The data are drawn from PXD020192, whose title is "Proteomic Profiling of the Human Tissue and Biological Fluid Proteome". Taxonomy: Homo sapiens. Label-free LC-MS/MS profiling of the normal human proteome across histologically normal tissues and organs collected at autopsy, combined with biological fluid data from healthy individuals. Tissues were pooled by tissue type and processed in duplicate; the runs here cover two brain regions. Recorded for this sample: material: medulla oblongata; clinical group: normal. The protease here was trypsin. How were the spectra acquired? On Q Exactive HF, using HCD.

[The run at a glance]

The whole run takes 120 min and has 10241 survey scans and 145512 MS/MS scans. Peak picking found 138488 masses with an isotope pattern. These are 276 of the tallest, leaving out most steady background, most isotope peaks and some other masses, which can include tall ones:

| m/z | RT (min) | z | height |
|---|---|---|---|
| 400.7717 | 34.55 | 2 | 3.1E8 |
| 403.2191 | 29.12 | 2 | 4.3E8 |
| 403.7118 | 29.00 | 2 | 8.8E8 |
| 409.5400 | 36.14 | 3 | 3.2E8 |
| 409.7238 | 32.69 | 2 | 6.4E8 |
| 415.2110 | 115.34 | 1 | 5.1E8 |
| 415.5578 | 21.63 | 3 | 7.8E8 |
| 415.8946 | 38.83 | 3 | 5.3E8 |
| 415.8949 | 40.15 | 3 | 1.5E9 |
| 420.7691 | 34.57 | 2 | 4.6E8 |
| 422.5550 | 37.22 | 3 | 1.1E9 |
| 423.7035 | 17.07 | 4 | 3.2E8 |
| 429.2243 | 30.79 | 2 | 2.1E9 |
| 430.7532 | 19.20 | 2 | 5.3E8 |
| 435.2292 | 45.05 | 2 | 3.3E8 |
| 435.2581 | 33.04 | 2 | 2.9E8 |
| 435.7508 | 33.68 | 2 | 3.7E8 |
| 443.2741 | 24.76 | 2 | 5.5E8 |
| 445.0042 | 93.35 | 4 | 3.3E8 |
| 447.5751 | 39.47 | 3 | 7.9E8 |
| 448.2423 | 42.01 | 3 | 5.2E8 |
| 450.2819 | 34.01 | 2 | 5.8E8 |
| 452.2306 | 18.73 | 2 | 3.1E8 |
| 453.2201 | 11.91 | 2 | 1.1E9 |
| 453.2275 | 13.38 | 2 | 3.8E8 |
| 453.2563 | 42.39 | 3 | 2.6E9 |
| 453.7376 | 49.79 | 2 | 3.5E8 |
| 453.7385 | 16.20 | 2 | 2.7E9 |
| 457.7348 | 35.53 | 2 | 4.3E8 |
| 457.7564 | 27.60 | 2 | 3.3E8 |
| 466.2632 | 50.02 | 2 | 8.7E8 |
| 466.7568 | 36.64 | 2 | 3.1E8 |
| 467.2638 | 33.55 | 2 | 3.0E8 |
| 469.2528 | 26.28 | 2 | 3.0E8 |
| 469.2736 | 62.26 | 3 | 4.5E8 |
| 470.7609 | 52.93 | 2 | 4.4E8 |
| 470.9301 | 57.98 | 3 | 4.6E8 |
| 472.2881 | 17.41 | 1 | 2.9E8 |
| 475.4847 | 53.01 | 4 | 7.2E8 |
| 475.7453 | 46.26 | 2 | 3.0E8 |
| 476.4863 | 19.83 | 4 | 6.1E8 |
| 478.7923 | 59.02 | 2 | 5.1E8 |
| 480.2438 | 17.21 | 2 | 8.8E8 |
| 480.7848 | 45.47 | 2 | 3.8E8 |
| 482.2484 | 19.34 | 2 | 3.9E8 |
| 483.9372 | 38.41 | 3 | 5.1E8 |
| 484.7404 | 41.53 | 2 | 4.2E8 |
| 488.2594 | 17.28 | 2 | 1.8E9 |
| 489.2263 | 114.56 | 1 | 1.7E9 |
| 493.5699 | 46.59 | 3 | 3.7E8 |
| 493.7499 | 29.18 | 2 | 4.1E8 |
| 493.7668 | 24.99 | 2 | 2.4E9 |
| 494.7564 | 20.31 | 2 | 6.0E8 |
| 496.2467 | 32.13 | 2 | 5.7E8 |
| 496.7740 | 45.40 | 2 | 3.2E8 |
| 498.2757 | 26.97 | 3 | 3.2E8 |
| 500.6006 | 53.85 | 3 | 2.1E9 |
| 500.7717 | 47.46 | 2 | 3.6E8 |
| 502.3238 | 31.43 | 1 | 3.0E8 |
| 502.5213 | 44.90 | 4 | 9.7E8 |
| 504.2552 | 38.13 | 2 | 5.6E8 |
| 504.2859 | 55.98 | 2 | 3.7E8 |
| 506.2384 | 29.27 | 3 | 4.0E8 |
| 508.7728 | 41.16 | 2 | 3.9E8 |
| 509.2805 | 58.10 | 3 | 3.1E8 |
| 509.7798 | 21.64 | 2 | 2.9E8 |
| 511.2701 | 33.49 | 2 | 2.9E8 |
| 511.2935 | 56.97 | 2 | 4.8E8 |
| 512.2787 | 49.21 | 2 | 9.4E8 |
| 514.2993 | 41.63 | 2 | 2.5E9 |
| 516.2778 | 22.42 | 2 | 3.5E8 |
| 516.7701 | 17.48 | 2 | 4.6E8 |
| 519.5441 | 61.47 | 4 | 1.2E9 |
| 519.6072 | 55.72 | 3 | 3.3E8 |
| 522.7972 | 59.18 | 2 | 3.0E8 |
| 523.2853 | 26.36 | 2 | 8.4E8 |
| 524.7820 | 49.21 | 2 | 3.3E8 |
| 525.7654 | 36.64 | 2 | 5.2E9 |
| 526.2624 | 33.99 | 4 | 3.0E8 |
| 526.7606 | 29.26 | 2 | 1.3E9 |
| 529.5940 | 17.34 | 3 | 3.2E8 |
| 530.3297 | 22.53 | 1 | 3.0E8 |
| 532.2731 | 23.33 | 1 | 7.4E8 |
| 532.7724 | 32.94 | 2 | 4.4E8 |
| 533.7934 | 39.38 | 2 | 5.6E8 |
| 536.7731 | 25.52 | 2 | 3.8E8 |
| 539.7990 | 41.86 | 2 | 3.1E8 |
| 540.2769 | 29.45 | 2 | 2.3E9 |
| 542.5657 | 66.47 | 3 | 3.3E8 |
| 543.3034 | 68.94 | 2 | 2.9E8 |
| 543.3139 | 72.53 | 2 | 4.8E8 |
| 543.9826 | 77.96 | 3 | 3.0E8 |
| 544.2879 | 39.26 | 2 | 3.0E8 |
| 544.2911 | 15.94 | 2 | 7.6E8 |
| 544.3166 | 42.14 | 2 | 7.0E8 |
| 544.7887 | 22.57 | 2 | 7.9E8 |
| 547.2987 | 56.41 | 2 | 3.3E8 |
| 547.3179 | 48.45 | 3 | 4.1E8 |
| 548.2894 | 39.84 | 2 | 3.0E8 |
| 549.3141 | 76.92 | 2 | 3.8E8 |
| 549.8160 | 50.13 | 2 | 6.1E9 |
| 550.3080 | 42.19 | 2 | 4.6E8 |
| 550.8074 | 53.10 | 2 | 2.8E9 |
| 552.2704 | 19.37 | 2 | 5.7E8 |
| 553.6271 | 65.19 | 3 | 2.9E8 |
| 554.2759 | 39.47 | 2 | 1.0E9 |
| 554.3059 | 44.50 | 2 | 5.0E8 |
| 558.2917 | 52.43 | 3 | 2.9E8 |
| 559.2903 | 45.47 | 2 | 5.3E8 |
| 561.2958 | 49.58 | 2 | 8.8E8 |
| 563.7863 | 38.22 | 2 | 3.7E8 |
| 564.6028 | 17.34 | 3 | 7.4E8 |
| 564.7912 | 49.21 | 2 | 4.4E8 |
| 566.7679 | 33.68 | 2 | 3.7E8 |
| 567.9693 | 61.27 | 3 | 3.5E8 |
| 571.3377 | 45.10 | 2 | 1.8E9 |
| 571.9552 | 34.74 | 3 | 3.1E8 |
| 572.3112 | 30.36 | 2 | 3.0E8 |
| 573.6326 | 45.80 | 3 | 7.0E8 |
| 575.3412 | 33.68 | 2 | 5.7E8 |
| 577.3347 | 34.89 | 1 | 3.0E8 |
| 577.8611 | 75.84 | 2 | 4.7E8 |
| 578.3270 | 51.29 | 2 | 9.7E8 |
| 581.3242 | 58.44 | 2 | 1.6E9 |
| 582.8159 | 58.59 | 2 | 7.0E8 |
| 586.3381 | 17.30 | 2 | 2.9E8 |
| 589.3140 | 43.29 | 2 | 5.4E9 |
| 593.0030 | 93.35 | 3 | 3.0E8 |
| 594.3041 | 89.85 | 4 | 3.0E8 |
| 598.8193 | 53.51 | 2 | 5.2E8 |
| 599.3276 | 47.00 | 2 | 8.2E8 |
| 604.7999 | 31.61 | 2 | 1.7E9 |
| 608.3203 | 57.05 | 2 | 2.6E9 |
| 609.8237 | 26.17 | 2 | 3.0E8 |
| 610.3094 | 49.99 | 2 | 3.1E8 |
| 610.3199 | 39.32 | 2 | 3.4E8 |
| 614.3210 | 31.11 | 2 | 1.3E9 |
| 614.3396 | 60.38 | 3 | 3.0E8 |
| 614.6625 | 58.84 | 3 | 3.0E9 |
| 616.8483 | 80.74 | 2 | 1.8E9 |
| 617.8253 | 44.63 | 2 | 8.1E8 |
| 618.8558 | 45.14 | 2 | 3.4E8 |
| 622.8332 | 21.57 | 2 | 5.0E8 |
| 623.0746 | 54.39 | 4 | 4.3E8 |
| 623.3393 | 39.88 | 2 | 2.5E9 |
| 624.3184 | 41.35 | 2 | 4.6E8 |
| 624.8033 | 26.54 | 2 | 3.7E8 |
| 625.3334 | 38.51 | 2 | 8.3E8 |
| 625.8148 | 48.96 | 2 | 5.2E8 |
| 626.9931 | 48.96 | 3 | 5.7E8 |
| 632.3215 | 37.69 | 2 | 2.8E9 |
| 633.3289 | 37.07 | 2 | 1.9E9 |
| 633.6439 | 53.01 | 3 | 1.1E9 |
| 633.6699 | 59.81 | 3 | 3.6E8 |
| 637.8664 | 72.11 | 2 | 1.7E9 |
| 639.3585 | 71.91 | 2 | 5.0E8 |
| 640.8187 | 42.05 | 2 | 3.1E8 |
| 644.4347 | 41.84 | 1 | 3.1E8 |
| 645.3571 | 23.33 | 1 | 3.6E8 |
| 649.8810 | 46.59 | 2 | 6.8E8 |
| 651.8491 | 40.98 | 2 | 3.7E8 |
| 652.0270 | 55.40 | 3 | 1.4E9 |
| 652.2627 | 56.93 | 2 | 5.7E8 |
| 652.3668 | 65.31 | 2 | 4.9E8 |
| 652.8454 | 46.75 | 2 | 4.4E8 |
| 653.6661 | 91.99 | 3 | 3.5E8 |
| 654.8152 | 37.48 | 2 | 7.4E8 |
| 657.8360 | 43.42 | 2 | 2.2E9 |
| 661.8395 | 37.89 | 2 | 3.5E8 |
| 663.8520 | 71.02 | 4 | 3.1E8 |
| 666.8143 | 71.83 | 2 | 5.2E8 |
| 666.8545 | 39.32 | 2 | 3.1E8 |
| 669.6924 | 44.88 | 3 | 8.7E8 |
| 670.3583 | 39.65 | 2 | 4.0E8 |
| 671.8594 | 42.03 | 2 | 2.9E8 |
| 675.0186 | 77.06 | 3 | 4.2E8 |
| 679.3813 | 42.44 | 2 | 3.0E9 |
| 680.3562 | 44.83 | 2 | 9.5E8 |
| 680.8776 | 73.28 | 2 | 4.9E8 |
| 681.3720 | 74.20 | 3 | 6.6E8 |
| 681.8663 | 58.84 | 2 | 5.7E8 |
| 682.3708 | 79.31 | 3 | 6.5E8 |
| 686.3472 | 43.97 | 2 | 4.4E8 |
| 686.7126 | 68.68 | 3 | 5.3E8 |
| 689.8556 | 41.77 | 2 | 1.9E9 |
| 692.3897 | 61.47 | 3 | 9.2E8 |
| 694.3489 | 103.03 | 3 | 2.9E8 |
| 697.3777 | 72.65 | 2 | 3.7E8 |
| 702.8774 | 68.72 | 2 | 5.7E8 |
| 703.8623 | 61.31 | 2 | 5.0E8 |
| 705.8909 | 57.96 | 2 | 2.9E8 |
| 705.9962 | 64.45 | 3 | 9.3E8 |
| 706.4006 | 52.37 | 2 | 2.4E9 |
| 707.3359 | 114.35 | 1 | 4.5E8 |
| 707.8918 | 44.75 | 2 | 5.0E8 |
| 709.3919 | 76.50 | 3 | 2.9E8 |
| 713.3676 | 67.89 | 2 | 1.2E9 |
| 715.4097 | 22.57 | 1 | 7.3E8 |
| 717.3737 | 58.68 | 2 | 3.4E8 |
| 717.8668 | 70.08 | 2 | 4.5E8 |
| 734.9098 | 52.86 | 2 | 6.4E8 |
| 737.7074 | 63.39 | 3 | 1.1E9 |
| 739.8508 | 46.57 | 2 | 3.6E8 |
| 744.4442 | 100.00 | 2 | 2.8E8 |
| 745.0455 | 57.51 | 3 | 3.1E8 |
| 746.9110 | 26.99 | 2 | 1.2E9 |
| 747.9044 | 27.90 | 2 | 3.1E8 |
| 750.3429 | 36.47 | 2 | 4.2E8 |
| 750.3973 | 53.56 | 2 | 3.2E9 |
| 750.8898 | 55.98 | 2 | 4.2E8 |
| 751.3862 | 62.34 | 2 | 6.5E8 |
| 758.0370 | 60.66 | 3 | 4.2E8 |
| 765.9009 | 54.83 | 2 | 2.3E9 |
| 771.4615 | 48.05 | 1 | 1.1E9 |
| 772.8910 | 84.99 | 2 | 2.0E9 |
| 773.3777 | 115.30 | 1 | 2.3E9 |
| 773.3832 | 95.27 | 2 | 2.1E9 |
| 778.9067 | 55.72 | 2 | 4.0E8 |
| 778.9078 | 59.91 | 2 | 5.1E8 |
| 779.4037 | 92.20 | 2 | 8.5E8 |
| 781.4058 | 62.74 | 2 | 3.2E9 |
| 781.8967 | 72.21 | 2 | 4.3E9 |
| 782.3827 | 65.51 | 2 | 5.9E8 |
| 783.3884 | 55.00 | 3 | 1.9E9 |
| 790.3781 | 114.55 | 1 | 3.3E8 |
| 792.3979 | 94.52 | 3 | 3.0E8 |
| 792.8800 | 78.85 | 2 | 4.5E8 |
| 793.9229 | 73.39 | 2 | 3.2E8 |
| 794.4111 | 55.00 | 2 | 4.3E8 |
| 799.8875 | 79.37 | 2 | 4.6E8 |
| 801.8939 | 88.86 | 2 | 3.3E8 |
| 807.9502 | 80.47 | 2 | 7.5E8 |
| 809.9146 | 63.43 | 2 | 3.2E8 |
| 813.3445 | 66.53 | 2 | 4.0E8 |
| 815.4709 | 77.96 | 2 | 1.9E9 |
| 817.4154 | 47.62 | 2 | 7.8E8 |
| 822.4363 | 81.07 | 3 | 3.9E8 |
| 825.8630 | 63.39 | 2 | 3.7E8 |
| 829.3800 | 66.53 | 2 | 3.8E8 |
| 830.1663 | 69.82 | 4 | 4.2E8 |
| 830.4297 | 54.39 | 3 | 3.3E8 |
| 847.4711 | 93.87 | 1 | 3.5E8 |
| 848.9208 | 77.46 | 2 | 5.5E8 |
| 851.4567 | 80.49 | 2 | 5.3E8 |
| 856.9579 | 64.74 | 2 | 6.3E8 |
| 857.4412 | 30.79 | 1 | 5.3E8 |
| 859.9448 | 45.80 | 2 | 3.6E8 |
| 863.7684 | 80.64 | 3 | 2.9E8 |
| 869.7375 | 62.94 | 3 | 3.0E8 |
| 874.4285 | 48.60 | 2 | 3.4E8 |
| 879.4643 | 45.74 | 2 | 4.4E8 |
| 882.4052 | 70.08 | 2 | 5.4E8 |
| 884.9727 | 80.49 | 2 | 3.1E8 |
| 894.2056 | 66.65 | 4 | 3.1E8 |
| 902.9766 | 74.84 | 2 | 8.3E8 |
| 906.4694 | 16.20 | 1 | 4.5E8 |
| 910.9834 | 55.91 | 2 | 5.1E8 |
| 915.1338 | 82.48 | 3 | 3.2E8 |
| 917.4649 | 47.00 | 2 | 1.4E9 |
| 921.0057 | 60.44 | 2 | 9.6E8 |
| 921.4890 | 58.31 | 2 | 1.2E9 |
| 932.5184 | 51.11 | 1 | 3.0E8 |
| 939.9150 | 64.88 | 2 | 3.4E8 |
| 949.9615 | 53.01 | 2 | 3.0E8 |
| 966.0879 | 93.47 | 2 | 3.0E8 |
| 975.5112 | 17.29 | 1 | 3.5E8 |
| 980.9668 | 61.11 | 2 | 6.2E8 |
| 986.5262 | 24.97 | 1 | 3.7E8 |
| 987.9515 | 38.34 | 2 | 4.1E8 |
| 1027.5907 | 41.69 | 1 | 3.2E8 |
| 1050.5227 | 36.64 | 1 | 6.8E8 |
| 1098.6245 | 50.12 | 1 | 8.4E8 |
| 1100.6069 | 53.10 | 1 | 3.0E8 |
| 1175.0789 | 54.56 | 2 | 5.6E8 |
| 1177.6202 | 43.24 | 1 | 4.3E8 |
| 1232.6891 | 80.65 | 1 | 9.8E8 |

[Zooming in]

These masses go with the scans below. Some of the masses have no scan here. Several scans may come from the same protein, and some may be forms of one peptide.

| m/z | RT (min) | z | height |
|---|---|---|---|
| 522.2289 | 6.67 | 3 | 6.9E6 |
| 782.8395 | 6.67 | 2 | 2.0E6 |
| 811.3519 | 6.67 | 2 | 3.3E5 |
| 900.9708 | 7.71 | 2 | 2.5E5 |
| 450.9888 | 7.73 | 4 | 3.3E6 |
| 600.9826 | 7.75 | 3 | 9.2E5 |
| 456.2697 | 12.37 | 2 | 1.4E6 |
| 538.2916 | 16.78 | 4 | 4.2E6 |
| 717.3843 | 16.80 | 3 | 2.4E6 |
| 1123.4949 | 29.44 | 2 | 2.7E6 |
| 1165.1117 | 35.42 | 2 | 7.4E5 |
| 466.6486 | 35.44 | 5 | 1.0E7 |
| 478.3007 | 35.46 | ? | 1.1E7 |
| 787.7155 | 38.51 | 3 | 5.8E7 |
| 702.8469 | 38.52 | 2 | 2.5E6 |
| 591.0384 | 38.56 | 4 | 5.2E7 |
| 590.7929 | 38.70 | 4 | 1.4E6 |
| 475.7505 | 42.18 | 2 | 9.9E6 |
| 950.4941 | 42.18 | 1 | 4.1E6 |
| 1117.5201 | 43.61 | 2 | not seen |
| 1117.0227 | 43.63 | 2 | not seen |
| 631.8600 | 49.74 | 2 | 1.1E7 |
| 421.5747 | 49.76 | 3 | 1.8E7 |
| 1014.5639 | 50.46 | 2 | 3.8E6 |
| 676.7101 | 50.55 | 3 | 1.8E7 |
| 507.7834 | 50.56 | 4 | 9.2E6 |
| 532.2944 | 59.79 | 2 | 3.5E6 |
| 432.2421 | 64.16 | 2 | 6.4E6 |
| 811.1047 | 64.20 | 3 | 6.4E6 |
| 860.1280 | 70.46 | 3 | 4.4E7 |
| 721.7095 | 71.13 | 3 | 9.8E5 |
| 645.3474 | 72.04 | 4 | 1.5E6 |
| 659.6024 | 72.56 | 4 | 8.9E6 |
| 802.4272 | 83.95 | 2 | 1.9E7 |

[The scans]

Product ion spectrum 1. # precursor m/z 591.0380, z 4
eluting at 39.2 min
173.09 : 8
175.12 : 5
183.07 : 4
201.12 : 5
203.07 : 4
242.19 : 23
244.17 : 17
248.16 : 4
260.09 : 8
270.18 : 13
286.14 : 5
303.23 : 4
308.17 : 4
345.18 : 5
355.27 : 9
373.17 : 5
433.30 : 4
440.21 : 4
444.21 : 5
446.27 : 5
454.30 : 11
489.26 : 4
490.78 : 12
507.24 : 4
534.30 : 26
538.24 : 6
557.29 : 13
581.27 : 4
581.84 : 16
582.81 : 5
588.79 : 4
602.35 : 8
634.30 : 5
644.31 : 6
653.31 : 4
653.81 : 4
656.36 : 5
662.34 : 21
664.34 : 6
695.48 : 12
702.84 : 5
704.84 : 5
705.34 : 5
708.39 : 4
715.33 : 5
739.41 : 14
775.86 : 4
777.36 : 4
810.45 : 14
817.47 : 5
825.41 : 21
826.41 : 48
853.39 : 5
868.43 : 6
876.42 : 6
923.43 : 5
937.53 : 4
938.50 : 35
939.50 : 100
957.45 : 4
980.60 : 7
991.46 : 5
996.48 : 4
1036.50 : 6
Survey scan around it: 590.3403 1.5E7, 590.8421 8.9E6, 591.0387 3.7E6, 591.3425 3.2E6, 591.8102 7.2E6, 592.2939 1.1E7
Match: KEDIAVN[Deamidated]GEVEGKEEVEQETK
Reliability: 0.85
Alternatives: something else (prob. 0.15)
From: Neurofilament medium polypeptide (NEFM, P07197)
Assignments: 248.16: y(2), 345.18: a(3), 373.17: b(3), 557.29: b(5), 588.79: y(10)++, 634.30: y(5), 653.31: y(11)++, 653.81: y(11)++ M+1, 656.36: b(6), 702.84: y(12)++, 853.39: y(15)++, 957.45: b(9), 991.46: y(8)

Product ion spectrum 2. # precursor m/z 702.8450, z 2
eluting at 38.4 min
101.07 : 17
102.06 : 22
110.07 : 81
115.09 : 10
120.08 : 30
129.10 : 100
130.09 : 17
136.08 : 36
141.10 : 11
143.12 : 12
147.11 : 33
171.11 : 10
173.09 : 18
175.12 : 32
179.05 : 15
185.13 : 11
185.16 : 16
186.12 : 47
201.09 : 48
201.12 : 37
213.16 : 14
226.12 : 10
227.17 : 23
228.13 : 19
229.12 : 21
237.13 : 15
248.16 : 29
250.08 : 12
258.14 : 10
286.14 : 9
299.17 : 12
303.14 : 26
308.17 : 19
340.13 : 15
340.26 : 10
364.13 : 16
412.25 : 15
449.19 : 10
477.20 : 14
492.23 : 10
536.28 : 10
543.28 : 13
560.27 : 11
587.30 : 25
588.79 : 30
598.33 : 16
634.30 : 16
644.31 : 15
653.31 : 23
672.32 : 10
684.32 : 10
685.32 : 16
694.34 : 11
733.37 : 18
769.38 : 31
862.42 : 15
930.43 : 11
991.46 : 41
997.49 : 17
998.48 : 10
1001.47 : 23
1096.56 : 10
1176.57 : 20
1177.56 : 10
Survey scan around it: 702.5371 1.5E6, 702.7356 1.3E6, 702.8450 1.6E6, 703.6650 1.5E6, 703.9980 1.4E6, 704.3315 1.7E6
Compared with scan 1, the neutral mass is about 956.45 Da lighter. The peaks in common include scan 1's y(2), y(5), y(8), y(10)++ and y(11)++.
Match: VEGKEEVEQETK
Reliability: 0.99
From: Neurofilament medium polypeptide (NEFM, P07197)
Assignments: 101.07: imm Q, 102.06: imm E, 129.10: y(1)-H2O, 130.09: y(1)-NH3, 147.11: y(1), 201.12: a(2), 229.12: b(2), 248.16: y(2), 258.14: a(3), 286.14: b(3), 543.28: b(5), 560.27: y(9)++, 588.79: y(10)++, 634.30: y(5), 644.31: y(11)-H2O++, 653.31: y(11)++, 672.32: b(6), 694.34: prec-NH3++, 733.37: y(6), 862.42: y(7), 991.46: y(8), 1176.57: y(10)

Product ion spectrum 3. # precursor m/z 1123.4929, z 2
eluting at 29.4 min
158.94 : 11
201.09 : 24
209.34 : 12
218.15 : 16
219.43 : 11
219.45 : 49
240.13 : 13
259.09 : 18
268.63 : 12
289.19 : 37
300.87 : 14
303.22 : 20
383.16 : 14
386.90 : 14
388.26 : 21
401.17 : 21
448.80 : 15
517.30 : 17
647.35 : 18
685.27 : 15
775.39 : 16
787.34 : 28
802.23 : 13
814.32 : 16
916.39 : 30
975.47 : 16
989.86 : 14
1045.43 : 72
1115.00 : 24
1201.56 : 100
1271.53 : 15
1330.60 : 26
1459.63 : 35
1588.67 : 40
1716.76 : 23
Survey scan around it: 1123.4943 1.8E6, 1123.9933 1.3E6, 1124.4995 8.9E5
Match: EAAEEKEEEPEAEEEEVAAK
Reliability: 0.99
From: Neurofilament medium polypeptide (NEFM, P07197)
Assignments: 201.09: b(2), 218.15: y(2), 259.09: EE internal, 289.19: y(3), 383.16: b(4)-H2O, 388.26: y(4), 401.17: b(4), 517.30: y(5), 685.27: PEAEEE internal, 775.39: y(7), 787.34: b(7), 916.39: b(8), 975.47: y(9), 1045.43: b(9), 1115.00: prec-NH3++, 1201.56: y(11), 1271.53: b(11), 1330.60: y(12), 1459.63: y(13), 1588.67: y(14), 1716.76: y(15)

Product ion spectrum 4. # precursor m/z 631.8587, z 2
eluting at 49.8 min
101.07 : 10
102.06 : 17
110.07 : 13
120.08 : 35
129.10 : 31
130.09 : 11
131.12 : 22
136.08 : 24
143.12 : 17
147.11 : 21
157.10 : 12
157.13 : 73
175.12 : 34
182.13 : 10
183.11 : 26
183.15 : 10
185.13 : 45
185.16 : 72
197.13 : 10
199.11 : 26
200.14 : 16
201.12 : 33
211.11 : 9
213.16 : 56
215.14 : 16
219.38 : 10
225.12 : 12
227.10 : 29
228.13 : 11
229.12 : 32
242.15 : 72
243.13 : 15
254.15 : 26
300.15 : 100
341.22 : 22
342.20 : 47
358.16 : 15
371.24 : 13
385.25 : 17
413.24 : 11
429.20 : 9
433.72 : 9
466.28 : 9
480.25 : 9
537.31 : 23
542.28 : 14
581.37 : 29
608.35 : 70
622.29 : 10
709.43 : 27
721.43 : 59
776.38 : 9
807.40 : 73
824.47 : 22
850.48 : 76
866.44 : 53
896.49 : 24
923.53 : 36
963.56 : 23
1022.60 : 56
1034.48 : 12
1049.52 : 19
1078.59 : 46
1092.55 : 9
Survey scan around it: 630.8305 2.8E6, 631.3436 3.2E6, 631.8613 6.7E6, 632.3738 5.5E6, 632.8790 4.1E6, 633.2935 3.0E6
Match: ALDIEIAAYRK
Reliability: 0.99
From: Neurofilament medium polypeptide (NEFM, P07197) (or a close relative)
Assignments: 102.06: imm E, 129.10: y(1)-H2O, 130.09: y(1)-NH3, 136.08: imm Y, 147.11: y(1), 157.13: a(2), 185.13: b(2), 300.15: b(3), 342.20: LDI internal, 358.16: DIE internal, 385.25: a(4), 413.24: b(4), 466.28: y(3), 537.31: y(4), 542.28: b(5), 608.35: y(5), 721.43: y(6), 850.48: y(7), 963.56: y(8), 1078.59: y(9)

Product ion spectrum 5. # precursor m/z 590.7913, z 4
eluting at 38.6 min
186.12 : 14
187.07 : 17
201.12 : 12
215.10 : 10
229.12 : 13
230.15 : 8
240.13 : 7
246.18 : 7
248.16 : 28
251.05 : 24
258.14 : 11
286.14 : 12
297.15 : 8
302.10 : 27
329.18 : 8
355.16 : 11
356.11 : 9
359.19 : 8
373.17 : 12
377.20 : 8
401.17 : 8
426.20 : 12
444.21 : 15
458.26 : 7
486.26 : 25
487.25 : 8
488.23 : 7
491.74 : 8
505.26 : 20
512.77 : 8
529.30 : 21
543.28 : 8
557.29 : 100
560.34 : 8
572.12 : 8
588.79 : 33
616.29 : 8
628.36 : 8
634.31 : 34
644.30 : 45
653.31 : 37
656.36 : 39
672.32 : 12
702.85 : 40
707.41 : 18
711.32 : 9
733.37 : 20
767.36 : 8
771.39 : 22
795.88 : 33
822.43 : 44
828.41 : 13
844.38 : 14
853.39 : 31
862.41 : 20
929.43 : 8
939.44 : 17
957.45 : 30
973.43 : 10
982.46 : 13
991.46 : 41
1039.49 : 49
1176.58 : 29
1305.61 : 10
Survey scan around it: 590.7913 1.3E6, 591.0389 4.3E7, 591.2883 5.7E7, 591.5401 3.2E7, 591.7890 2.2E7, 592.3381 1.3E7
Relative to scan 1, this peptide measures about 0.99 Da lighter. Recurring here: that scan's b(5), b(6), y(2), y(5), y(8), y(10)++, y(11)++ and y(12)++.
Match: KEDIAVNGEVEGKEEVEQETK
Reliability: 0.99
From: Neurofilament medium polypeptide (NEFM, P07197)
Assignments: 186.12: GK internal, 187.07: GE internal, 201.12: DI-CO internal, 229.12: DI internal, 230.15: a(2), 240.13: b(2)-H2O, 248.16: y(2), 258.14: b(2), 286.14: GEV internal, 355.16: b(3)-H2O, 359.19: y(3)-H2O, 373.17: b(3), 377.20: y(3), 444.21: EGKE internal, 458.26: a(4), 486.26: b(4), 487.25: y(4)-H2O, 488.23: y(4)-NH3, 505.26: y(4), 529.30: a(5), 557.29: b(5), 588.79: y(10)++, 616.29: y(5)-H2O, 628.36: a(6), 634.31: y(5), 644.30: y(11)-H2O++, 653.31: y(11)++, 656.36: b(6), 702.85: y(12)++, 733.37: y(6), 767.36: y(13)++, 795.88: y(14)++, 844.38: y(15)-NH3++, 862.41: y(7), 929.43: y(17)-NH3++, 939.44: b(9)-NH3, 991.46: y(8), 1176.58: y(10), 1305.61: y(11)

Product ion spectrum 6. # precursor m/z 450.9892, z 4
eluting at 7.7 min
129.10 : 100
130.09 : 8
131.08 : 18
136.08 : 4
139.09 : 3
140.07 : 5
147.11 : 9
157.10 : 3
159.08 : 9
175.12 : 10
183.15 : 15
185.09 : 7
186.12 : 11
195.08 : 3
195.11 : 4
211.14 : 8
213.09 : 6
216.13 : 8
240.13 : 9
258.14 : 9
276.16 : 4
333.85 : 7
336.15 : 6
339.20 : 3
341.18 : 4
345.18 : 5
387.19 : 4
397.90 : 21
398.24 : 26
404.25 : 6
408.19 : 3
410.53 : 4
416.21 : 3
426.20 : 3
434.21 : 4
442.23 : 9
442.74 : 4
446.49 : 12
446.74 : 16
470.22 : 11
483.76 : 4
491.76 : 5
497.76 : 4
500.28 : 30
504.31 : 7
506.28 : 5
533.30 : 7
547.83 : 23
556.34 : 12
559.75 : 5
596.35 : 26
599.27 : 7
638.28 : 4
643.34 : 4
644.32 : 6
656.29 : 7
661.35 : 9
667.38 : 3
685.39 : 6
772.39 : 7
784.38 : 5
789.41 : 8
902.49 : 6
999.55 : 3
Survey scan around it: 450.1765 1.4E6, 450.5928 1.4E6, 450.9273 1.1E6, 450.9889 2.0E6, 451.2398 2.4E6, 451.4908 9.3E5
Match: ETKEEGKPLQQEKEK
Reliability: 0.99
From: Neurofilament medium polypeptide (NEFM, P07197)
Assignments: 129.10: y(1)-H2O, 130.09: y(1)-NH3, 147.11: y(1), 213.09: b(2)-H2O, 258.14: y(2)-H2O, 276.16: y(2), 333.85: y(8)+++, 339.20: PLQ internal, 341.18: b(3)-H2O, 387.19: KEE internal, 404.25: y(3), 446.49: prec-H2O++++, 446.74: prec-NH3++++, 470.22: b(4)-H2O, 491.76: y(8)-NH3++, 497.76: b(9)-H2O++, 500.28: y(8)++, 533.30: y(4), 599.27: b(5)-H2O, 643.34: y(5)-H2O, 644.32: y(5)-NH3, 656.29: b(6)-H2O, 661.35: y(5), 772.39: y(6)-NH3, 784.38: b(7)-H2O, 789.41: y(6), 902.49: y(7), 999.55: y(8)

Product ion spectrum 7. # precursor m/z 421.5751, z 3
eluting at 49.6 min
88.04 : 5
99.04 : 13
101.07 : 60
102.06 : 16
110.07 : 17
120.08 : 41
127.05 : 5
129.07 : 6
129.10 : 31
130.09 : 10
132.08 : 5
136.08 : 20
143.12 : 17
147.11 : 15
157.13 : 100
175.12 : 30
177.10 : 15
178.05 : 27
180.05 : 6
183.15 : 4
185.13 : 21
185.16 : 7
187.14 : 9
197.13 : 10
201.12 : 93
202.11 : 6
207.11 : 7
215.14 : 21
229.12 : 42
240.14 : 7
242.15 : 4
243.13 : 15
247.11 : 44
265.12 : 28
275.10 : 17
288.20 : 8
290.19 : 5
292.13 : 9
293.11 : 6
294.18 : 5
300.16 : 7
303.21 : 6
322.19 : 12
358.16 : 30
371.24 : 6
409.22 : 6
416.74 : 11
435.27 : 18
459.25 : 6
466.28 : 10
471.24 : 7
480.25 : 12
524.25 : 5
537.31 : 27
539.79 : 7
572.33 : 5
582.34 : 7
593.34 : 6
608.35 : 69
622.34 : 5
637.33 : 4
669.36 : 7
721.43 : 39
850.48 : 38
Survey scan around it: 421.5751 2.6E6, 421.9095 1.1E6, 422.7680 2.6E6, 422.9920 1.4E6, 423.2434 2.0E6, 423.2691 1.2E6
Same neutral mass as scan 4, in a different charge state and at about the same time. Recurring here: that scan's b(2), b(3), y(1), y(3), y(4), y(5), y(6) and y(7).
Match: ALDIEIAAYRK
Reliability: 0.99
From: Neurofilament medium polypeptide (NEFM, P07197) (or a close relative)
Assignments: 88.04: imm D, 102.06: imm E, 129.10: y(1)-H2O, 130.09: y(1)-NH3, 136.08: imm Y, 147.11: y(1), 157.13: a(2), 185.13: b(2), 300.16: b(3), 303.21: y(2), 358.16: DIE internal, 416.74: y(7)-H2O++, 466.28: y(3), 471.24: LDIE internal, 537.31: y(4), 539.79: y(9)++, 608.35: y(5), 721.43: y(6), 850.48: y(7)

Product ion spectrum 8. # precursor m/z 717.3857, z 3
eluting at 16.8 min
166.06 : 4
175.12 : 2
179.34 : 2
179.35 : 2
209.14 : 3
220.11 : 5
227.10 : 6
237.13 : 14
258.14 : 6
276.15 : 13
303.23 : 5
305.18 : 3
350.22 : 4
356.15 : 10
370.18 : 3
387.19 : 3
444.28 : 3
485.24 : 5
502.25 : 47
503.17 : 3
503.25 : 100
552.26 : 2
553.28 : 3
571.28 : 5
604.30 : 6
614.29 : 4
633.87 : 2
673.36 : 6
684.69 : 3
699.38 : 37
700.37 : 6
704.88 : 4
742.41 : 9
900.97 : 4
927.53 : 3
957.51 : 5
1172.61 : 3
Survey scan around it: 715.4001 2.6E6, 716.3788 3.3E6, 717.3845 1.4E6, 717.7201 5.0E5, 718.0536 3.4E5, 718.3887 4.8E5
Match: VHLEKETKEEGKPLQQEK
Reliability: 0.90
From: Neurofilament medium polypeptide (NEFM, P07197)
Assignments: 209.14: a(2), 237.13: b(2), 258.14: y(2)-H2O, 276.15: y(2), 350.22: b(3), 387.19: y(3)-NH3, 704.88: b(12)++, 742.41: y(6), 900.97: y(15)++, 927.53: y(8), 957.51: y(16)++

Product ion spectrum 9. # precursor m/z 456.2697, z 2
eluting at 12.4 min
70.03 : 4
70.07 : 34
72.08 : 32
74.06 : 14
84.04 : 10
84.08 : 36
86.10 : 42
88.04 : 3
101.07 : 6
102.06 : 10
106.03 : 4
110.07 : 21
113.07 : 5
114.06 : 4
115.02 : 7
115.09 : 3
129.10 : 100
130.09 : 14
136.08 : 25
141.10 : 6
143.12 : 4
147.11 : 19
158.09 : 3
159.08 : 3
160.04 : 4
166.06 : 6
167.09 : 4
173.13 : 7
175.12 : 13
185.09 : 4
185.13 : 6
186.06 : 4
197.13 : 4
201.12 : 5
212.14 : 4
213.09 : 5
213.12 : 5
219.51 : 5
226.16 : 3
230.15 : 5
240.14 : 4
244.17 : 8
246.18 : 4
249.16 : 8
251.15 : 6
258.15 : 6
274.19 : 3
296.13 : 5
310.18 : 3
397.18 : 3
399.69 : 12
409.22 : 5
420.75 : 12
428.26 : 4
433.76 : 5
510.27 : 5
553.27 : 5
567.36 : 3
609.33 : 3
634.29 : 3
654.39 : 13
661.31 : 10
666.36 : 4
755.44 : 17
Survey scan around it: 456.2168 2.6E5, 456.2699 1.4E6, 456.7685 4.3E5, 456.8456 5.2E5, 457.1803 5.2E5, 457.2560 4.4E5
Match: [Carbamidomethyl]-VTSHAIVK
Reliability: 0.85
Alternatives: something else (prob. 0.15)
From: Neurofilament medium polypeptide (NEFM, P07197)
Assignments: 72.08: imm V, 74.06: imm T, 84.08: imm K-NH3, 86.10: imm L/I, 110.07: imm H, 129.10: a(1), 130.09: y(1)-NH3, 147.11: y(1), 185.13: AI internal, 230.15: a(2), 240.14: b(2)-H2O, 246.18: y(2), 258.15: b(2), 296.13: SHA internal, 397.18: TSHA internal, 409.22: SHAI internal, 553.27: b(5), 567.36: y(5), 654.39: y(6), 666.36: b(6), 755.44: y(7)

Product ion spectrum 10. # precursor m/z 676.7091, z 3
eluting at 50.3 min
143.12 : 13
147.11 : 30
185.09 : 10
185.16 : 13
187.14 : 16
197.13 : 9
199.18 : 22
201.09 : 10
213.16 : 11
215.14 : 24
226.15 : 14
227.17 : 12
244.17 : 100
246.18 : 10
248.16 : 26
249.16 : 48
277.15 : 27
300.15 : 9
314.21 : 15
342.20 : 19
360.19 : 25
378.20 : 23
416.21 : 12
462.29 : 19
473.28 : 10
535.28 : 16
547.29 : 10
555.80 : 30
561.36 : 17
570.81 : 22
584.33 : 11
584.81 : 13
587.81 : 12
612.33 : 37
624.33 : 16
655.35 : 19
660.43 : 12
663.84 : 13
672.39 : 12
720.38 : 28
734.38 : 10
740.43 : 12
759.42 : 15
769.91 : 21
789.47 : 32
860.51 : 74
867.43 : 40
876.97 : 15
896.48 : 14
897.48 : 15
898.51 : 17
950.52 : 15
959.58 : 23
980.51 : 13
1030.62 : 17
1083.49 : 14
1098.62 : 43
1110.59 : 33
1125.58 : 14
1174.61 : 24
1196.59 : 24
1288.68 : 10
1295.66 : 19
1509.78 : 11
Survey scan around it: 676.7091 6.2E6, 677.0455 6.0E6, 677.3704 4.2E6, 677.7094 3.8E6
Match: KAESPVKEEAVAEVVTITK
Reliability: 0.99
From: Neurofilament medium polypeptide (NEFM, P07197)
Assignments: 147.11: y(1), 248.16: y(2), 300.15: EAV internal, 314.21: VTI internal, 416.21: b(4), 462.29: y(4), 535.28: b(10)++, 561.36: y(5), 584.81: b(11)++, 612.33: b(6), 660.43: y(6), 734.38: b(14)++, 740.43: b(7), 789.47: y(7), 860.51: y(8), 950.52: y(18)++, 959.58: y(9), 980.51: b(9)-H2O, 1030.62: y(10), 1288.68: y(12)

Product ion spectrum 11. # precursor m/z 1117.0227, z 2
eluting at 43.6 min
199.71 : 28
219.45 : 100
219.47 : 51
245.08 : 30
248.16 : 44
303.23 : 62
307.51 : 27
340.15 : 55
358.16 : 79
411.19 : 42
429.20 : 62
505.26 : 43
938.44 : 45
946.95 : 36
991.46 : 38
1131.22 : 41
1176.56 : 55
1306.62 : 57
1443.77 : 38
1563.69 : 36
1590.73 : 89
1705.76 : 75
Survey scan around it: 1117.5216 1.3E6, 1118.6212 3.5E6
Relative to scan 1, this peptide measures about 128.09 Da lighter. The peaks in common include scan 1's y(2) and y(8). Shifted by that mass: that scan's b(3) to 245.08 (b(2) here), b(5) to 429.20 (b(4) here).
Match: EDIAVN[Deamidated]GEVEGKEEVEQETK
Reliability: 0.90
From: Neurofilament medium polypeptide (NEFM, P07197)
Assignments: 245.08: b(2), 248.16: y(2), 340.15: b(3)-H2O, 358.16: b(3), 411.19: b(4)-H2O, 429.20: b(4), 505.26: y(4), 938.44: y(17)++, 991.46: y(8), 1176.56: y(10), 1590.73: y(14), 1705.76: y(15)

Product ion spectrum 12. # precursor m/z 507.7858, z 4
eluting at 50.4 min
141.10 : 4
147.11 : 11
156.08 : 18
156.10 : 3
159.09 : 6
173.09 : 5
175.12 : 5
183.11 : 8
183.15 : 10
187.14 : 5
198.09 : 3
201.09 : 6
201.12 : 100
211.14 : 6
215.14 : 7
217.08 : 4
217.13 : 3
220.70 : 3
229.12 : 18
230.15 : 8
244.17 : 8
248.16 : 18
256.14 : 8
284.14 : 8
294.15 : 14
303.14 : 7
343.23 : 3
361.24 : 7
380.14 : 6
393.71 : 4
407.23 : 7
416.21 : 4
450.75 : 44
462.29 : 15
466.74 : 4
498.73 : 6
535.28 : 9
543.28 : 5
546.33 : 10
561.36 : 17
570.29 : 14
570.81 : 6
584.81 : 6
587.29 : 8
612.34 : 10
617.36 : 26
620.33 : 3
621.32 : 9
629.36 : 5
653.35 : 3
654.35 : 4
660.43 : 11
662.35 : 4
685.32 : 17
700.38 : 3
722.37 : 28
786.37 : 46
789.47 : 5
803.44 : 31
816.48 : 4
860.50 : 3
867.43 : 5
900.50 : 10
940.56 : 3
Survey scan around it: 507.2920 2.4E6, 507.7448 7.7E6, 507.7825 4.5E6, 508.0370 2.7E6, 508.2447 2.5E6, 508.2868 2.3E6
Same neutral mass as scan 10, in a different charge state and at about the same time. Recurring here: that scan's b(11)++, y(1), y(2), y(4), y(5), y(6), y(7) and y(8).
Match: KAESPVKEEAVAEVVTITK
Reliability: 0.99
From: Neurofilament medium polypeptide (NEFM, P07197)
Assignments: 147.11: y(1), 183.11: b(2)-NH3, 230.15: y(2)-H2O, 248.16: y(2), 343.23: y(3)-H2O, 361.24: y(3), 416.21: b(4), 462.29: y(4), 535.28: b(10)++, 561.36: y(5), 584.81: b(11)++, 612.34: b(6), 620.33: b(12)++, 654.35: PVKEEA internal, 660.43: y(6), 700.38: y(13)-NH3++, 789.47: y(7), 860.50: y(8)

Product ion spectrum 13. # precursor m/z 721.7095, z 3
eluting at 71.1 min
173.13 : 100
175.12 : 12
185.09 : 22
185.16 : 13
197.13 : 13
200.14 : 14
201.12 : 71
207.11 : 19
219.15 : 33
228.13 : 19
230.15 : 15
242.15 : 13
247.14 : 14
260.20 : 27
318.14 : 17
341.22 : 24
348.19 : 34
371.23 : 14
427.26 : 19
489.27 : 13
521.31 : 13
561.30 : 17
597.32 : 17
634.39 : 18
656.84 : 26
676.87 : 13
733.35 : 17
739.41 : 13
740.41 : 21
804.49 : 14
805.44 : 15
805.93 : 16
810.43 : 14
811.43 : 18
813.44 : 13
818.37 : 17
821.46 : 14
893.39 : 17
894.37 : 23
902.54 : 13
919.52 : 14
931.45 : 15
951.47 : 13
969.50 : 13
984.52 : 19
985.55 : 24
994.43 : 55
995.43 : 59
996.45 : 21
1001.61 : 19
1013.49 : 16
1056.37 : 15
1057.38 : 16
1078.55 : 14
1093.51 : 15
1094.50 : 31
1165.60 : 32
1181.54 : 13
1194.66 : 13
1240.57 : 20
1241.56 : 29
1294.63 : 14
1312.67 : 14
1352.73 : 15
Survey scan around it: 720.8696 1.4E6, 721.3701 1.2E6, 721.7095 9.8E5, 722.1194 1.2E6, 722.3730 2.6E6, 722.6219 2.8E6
Match: FSTFAGSITGPLYTHRPPIT
Reliability: 0.85
Alternatives: something else (prob. 0.15)
From: Neurofilament medium polypeptide (NEFM, P07197)
Assignments: 207.11: a(2), 318.14: b(3)-H2O, 427.26: y(4), 676.87: y(12)++, 805.44: y(15)++, 805.93: y(15)++ M+1, 821.46: y(7), 984.52: y(8), 1194.66: y(10), 1352.73: y(12)

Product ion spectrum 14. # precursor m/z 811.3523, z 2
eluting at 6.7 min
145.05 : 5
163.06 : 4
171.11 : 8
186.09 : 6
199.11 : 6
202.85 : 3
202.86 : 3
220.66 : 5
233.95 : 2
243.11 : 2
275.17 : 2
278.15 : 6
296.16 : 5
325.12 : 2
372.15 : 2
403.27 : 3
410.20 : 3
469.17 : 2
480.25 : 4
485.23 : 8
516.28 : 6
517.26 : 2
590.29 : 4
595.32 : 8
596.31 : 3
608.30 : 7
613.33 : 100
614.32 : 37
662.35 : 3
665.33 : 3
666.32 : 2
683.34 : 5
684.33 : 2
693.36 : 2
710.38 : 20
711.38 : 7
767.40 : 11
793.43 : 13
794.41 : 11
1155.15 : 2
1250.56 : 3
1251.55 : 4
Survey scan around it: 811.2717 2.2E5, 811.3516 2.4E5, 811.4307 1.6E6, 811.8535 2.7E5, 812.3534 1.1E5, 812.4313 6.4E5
Match: [Carbamidomethyl]-AGGEGGSEEEGSDKGAK
Reliability: 0.35
Alternatives: something else (prob. 0.65)
From: Neurofilament medium polypeptide (NEFM, P07197), if the peptide is right
Assignments: 186.09: b(2), 243.11: b(3), 275.17: y(3), 372.15: b(4), 403.27: y(4), 662.35: y(7), 1250.56: y(13), 1251.55: y(13) M+1

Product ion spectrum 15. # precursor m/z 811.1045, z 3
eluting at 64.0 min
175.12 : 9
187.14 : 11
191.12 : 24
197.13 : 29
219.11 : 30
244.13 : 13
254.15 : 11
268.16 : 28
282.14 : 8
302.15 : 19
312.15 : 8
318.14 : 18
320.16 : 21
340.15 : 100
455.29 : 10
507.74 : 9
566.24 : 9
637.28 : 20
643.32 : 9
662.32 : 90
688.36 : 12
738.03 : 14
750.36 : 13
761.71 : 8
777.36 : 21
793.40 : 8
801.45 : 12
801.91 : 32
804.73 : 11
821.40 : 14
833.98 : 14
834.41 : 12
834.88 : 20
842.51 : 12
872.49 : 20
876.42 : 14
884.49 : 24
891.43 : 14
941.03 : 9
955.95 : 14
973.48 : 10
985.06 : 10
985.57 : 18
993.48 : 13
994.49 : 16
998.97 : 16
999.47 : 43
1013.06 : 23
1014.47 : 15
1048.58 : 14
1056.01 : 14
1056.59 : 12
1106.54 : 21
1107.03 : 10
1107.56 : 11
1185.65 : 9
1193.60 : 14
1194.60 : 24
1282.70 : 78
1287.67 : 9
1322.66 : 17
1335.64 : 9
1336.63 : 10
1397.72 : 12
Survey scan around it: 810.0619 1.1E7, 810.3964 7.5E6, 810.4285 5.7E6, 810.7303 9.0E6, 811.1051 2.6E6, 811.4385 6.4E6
Match: STFAGSITGPLYTHRPPITISSK
Reliability: 0.90
From: Neurofilament medium polypeptide (NEFM, P07197)
Assignments: 318.14: b(3)-H2O, 833.98: y(15)++, 842.51: y(8), 884.49: y(16)++, 941.03: y(17)++, 1013.06: y(19)++, 1048.58: y(20)++

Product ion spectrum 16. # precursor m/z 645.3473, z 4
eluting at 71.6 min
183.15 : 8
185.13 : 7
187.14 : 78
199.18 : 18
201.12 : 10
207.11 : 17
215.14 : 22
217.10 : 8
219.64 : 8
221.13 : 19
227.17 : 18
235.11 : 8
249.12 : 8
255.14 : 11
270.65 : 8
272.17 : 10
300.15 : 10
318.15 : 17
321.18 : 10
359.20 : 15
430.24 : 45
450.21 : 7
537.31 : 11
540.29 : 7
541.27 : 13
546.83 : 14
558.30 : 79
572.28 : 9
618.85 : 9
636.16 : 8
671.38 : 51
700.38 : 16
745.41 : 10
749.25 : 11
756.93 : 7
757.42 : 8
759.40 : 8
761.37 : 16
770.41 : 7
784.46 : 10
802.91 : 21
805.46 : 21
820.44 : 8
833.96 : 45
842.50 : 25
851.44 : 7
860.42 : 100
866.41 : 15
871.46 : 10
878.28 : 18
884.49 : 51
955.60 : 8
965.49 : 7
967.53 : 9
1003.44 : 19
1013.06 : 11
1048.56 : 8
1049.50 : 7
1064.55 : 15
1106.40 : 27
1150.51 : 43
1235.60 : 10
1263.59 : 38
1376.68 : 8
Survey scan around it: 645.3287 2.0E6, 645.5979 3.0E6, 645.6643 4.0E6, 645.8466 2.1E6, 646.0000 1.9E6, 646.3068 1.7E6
Relative to scan 15, the neutral mass is about 147.07 Da heavier. Shared peaks include that scan's y(8), y(15)++, y(16)++, y(19)++ and y(20)++.
Match: FSTFAGSITGPLYTHRPPITISSK
Reliability: 0.90
From: Neurofilament medium polypeptide (NEFM, P07197)
Assignments: 207.11: a(2), 217.10: b(2)-H2O, 235.11: b(2), 318.15: b(3)-H2O, 321.18: y(3), 537.31: y(14)+++, 618.85: y(11)++, 700.38: y(12)++, 756.93: y(13)++, 805.46: y(14)++, 833.96: y(15)++, 842.50: y(8), 860.42: b(16)-NH3++, 884.49: y(16)++, 1013.06: y(19)++, 1048.56: y(20)++, 1064.55: b(20)-NH3++
Likely also present: TLDSWRDEFLIQASPR, 3+, precursor 645.33. Ions: 215.14: b(2), 272.17: y(2), 359.20: y(3), 430.24: y(4), 558.30: y(5), 671.38: y(6), 784.46: y(7), 1003.44: b(8), 1150.51: b(9), 1263.59: b(10), 1376.68: b(11)

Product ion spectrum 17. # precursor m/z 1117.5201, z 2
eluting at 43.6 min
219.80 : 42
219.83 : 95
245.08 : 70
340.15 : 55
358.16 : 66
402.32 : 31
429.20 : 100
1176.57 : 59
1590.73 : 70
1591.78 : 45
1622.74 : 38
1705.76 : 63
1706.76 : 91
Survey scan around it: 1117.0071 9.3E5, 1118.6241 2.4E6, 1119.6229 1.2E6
Match: EDIAVN[Deamidated]GEVEGKEEVEQETK via the M+1 peak
Reliability: 0.90
From: Neurofilament medium polypeptide (NEFM, P07197)
Assignments: 245.08: b(2), 340.15: b(3)-H2O, 358.16: b(3), 429.20: b(4), 1176.57: y(10), 1590.73: y(14), 1705.76: y(15), 1706.76: y(15) M+1

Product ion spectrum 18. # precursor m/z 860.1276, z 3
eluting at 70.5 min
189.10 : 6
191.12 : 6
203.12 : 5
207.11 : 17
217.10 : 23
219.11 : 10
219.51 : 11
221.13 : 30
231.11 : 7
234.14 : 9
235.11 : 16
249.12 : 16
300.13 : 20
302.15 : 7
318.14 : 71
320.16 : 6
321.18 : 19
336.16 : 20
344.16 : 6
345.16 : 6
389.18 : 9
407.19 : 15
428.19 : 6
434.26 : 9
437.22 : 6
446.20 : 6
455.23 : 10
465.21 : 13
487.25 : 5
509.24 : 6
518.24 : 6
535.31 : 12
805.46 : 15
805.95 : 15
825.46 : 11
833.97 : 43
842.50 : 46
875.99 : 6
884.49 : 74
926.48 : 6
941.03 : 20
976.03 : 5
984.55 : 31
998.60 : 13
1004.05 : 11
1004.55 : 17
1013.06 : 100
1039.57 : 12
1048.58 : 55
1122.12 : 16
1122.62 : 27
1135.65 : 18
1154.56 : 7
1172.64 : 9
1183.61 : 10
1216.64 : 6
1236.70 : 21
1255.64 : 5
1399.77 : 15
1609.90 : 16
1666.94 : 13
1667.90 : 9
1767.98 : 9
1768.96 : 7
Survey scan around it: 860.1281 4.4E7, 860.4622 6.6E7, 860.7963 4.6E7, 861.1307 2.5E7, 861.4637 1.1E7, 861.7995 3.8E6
The same neutral mass as scan 16, in a different charge state. The peaks in common include scan 16's b(2), y(3), y(8), y(14)++, y(15)++, y(16)++, y(19)++ and y(20)++.
Match: FSTFAGSITGPLYTHRPPITISSK
Reliability: 0.99
From: Neurofilament medium polypeptide (NEFM, P07197)
Assignments: 191.12: FA-CO internal, 207.11: a(2), 217.10: b(2)-H2O, 219.11: FA internal, 221.13: TF-CO internal, 231.11: TF-H2O internal, 234.14: y(2), 235.11: b(2), 249.12: TF internal, 302.15: TFA-H2O internal, 318.14: b(3)-H2O, 320.16: TFA internal, 321.18: y(3), 336.16: b(3), 407.19: STFA internal, 434.26: y(4), 465.21: b(4)-H2O, 535.31: y(5), 805.46: y(14)++, 833.97: y(15)++, 842.50: y(8), 875.99: y(16)-NH3++, 884.49: y(16)++, 941.03: y(17)++, 976.03: y(18)-NH3++, 984.55: y(18)++, 998.60: y(9), 1004.05: y(19)-H2O++, 1004.55: y(19)-NH3++, 1013.06: y(19)++, 1039.57: y(20)-H2O++, 1048.58: y(20)++, 1122.12: y(21)++, 1122.62: y(21)++ M+1, 1135.65: y(10), 1172.64: y(22)++, 1216.64: b(23)++, 1236.70: y(11), 1399.77: y(12), 1609.90: y(14), 1666.94: y(15), 1767.98: y(16)

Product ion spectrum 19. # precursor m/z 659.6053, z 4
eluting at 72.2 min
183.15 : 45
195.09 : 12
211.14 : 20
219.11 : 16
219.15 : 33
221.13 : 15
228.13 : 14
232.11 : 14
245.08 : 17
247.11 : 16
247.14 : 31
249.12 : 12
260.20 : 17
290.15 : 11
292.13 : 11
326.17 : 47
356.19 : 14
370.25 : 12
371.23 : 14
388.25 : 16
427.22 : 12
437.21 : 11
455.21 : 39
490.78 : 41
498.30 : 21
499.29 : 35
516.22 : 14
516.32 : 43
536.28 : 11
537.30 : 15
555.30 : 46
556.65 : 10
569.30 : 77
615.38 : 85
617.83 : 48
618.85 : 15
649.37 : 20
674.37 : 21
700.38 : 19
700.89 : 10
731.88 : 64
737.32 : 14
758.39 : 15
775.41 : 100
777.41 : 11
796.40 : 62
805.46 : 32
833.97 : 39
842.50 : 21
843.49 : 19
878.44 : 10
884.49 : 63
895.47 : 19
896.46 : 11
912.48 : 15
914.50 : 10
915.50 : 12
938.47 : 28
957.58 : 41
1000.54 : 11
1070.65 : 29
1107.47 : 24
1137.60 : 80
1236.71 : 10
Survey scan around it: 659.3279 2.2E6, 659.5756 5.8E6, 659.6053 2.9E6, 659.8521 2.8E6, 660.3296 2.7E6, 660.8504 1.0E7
Match: no confident match

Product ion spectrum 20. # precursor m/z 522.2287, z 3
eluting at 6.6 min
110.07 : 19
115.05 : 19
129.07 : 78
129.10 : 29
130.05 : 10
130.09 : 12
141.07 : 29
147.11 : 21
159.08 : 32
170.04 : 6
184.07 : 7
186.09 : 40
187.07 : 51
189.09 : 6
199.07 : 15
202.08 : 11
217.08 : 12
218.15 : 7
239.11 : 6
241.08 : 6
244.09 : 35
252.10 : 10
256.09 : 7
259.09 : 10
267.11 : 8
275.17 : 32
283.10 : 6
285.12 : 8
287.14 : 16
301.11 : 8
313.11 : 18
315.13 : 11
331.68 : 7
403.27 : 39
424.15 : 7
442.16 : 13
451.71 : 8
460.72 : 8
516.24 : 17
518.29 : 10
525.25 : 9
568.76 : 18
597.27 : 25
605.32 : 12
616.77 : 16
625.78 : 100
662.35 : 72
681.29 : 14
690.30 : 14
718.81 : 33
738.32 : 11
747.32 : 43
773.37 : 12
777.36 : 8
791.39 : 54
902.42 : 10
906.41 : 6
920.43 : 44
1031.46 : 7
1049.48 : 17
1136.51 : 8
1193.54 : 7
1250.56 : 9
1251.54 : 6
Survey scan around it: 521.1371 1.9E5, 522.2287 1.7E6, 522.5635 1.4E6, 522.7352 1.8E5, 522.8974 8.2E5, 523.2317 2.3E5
Match: AGGEGGSEEEGSDKGAK
Reliability: 0.99
From: Neurofilament medium polypeptide (NEFM, P07197)
Assignments: 115.05: GG internal, 129.07: b(2), 129.10: y(1)-H2O, 130.09: y(1)-NH3, 147.11: y(1), 159.08: GE-CO internal, 184.07: GGS-H2O internal, 186.09: b(3), 187.07: GE internal, 189.09: SE-CO internal, 199.07: SE-H2O internal, 202.08: GGS internal, 217.08: SE internal, 218.15: y(2), 241.08: EE-H2O internal, 244.09: GGE internal, 259.09: EE internal, 275.17: y(3), 287.14: a(4), 301.11: GGEG internal, 315.13: b(4), 331.68: y(7)++, 403.27: y(4), 451.71: y(9)-H2O++, 460.72: y(9)++, 516.24: y(10)-H2O++, 518.29: y(5), 525.25: y(10)++, 568.76: y(11)++, 597.27: y(12)++, 605.32: y(6), 616.77: y(13)-H2O++, 625.78: y(13)++, 662.35: y(7), 681.29: y(14)-H2O++, 690.30: y(14)++, 718.81: y(15)++, 738.32: y(16)-H2O++, 747.32: y(16)++, 773.37: y(8)-H2O, 791.39: y(8), 902.42: y(9)-H2O, 920.43: y(9), 1031.46: y(10)-H2O, 1049.48: y(10), 1136.51: y(11), 1193.54: y(12), 1250.56: y(13)

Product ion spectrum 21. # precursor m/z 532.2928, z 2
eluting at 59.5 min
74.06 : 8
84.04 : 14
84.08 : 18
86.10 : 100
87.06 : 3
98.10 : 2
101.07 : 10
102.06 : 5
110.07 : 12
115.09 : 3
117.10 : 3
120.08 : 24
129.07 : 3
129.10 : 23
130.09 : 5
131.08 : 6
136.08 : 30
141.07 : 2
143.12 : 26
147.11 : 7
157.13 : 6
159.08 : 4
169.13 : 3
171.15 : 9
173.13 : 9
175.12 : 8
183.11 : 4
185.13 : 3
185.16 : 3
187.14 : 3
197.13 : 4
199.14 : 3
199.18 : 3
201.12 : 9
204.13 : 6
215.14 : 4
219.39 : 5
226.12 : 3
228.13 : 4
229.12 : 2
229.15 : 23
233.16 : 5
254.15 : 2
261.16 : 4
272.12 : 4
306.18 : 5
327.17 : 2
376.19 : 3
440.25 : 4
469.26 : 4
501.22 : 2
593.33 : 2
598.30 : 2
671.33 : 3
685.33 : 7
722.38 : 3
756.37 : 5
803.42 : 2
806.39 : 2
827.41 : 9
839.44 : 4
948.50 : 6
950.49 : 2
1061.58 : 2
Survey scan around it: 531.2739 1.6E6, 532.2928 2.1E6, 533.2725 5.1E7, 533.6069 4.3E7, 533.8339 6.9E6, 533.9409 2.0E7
Match: LDIEIAAYR
Reliability: 0.60
Alternatives: something else (prob. 0.40)
From: Neurofilament medium polypeptide (NEFM, P07197) (or a close relative), if the peptide is right
Assignments: 84.04: imm E-H2O, 86.10: imm L/I, 102.06: imm E, 136.08: imm Y, 175.12: y(1), 201.12: a(2), 229.12: b(2), 593.33: y(5), 722.38: y(6), 950.49: y(8)

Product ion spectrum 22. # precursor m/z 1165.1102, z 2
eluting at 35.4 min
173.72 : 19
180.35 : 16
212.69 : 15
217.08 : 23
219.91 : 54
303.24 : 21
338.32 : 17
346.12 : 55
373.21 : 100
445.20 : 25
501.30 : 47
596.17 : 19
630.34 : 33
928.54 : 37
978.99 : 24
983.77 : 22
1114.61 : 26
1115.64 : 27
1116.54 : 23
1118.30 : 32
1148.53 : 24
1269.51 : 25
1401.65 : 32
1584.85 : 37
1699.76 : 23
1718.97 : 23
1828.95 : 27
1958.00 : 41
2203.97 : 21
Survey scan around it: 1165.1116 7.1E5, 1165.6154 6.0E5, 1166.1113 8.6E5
Match: SEEVATKEELVADAKVEKPEK
Reliability: 0.99
From: Neurofilament medium polypeptide (NEFM, P07197)
Assignments: 217.08: b(2), 346.12: b(3), 373.21: y(3), 445.20: b(4), 501.30: y(4), 630.34: y(5), 928.54: y(8), 1114.61: y(10), 1116.54: b(10), 1401.65: b(13), 1584.85: y(14)

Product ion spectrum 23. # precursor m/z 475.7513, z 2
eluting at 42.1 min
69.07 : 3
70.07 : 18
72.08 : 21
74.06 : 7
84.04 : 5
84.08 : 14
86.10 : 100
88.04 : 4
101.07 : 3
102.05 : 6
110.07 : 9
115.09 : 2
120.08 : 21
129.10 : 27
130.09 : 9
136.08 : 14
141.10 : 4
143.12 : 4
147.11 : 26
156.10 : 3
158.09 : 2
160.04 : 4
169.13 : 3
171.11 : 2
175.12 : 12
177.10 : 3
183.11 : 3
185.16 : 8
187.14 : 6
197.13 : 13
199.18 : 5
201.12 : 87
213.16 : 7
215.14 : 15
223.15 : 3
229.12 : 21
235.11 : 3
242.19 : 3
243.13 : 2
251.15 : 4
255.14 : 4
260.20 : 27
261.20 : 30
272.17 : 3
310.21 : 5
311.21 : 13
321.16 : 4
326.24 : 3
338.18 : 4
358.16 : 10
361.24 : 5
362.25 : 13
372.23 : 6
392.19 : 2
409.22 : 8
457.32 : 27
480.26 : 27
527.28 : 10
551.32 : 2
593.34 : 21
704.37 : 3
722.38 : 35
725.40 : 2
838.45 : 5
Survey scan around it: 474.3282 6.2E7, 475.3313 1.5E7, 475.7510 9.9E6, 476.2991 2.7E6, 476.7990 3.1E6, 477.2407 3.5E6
Match: DIEIAAYR
Reliability: 0.99
From: Neurofilament medium polypeptide (NEFM, P07197) (or a close relative)
Assignments: 84.04: imm E-H2O, 86.10: imm L/I, 88.04: a(1), 102.05: imm E, 136.08: imm Y, 158.09: y(1)-NH3, 175.12: y(1), 201.12: a(2), 215.14: IE-CO internal, 229.12: b(2), 235.11: AY internal, 243.13: IE internal, 321.16: y(2)-NH3, 338.18: y(2), 358.16: b(3), 392.19: y(3)-NH3, 409.22: y(3), 480.26: y(4), 593.34: y(5), 704.37: y(6)-H2O, 722.38: y(6)

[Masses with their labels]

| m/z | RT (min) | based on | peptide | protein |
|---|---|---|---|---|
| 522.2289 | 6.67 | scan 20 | AGGEGGSEEEGSDKGAK | NEFM |
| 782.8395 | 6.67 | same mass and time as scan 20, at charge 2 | AGGEGGSEEEGSDKGAK | NEFM |
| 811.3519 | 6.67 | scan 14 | [Carbamidomethyl]-AGGEGGSEEEGSDKGAK (only a guess) | NEFM, if the peptide is right |
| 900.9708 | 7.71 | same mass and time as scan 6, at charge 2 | ETKEEGKPLQQEKEK | NEFM |
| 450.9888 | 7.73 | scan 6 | ETKEEGKPLQQEKEK | NEFM |
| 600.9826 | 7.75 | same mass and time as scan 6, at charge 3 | ETKEEGKPLQQEKEK | NEFM |
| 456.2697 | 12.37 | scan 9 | [Carbamidomethyl]-VTSHAIVK | NEFM |
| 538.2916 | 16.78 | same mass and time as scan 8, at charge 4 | VHLEKETKEEGKPLQQEK | NEFM |
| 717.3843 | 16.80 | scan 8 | VHLEKETKEEGKPLQQEK | NEFM |
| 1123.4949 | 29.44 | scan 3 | EAAEEKEEEPEAEEEEVAAK | NEFM |
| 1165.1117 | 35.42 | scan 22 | SEEVATKEELVADAKVEKPEK | NEFM |
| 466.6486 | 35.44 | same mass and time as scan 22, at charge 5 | SEEVATKEELVADAKVEKPEK | NEFM |
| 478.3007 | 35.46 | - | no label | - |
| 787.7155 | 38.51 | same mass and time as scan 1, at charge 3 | KEDIAVN[Deamidated]GEVEGKEEVEQETK | NEFM |
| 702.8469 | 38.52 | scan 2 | VEGKEEVEQETK | NEFM |
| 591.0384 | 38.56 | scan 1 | KEDIAVN[Deamidated]GEVEGKEEVEQETK | NEFM |
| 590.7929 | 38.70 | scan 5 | KEDIAVNGEVEGKEEVEQETK | NEFM |
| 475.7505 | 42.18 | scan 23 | DIEIAAYR | NEFM (or a close relative) |
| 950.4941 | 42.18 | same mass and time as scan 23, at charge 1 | DIEIAAYR | NEFM (or a close relative) |
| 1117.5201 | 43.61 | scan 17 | EDIAVN[Deamidated]GEVEGKEEVEQETK via the M+1 peak | NEFM |
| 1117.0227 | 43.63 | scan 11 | EDIAVN[Deamidated]GEVEGKEEVEQETK | NEFM |
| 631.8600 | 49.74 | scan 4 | ALDIEIAAYRK | NEFM (or a close relative) |
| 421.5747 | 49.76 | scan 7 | ALDIEIAAYRK | NEFM (or a close relative) |
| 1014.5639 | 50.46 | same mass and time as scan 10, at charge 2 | KAESPVKEEAVAEVVTITK | NEFM |
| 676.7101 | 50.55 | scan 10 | KAESPVKEEAVAEVVTITK | NEFM |
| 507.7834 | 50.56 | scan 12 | KAESPVKEEAVAEVVTITK | NEFM |
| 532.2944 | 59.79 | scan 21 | LDIEIAAYR (uncertain) | NEFM (or a close relative), if the peptide is right |
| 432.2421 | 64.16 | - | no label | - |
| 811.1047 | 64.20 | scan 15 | STFAGSITGPLYTHRPPITISSK | NEFM |
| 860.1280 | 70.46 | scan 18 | FSTFAGSITGPLYTHRPPITISSK | NEFM |
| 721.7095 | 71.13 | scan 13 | FSTFAGSITGPLYTHRPPIT | NEFM |
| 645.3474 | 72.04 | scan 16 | FSTFAGSITGPLYTHRPPITISSK | NEFM |
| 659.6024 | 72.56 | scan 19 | no label | - |
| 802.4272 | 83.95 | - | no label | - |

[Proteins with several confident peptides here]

- Scans 1, 2, 3, 4, 5, 6, 7, 8, 9, 10, 11, 12, 13, 15, 16, 17, 18, 20, 22 and 23: 15 peptides of Neurofilament medium polypeptide (NEFM, P07197). These scans cover residues 393-403, 412-435, 490-509, 592-612, 733-751, 755-774, 777-793, 797-817 and 903-910 of its 916 residues. 2 of the peptides could also come from a close relative. Scans 14 and 21 may belong here too.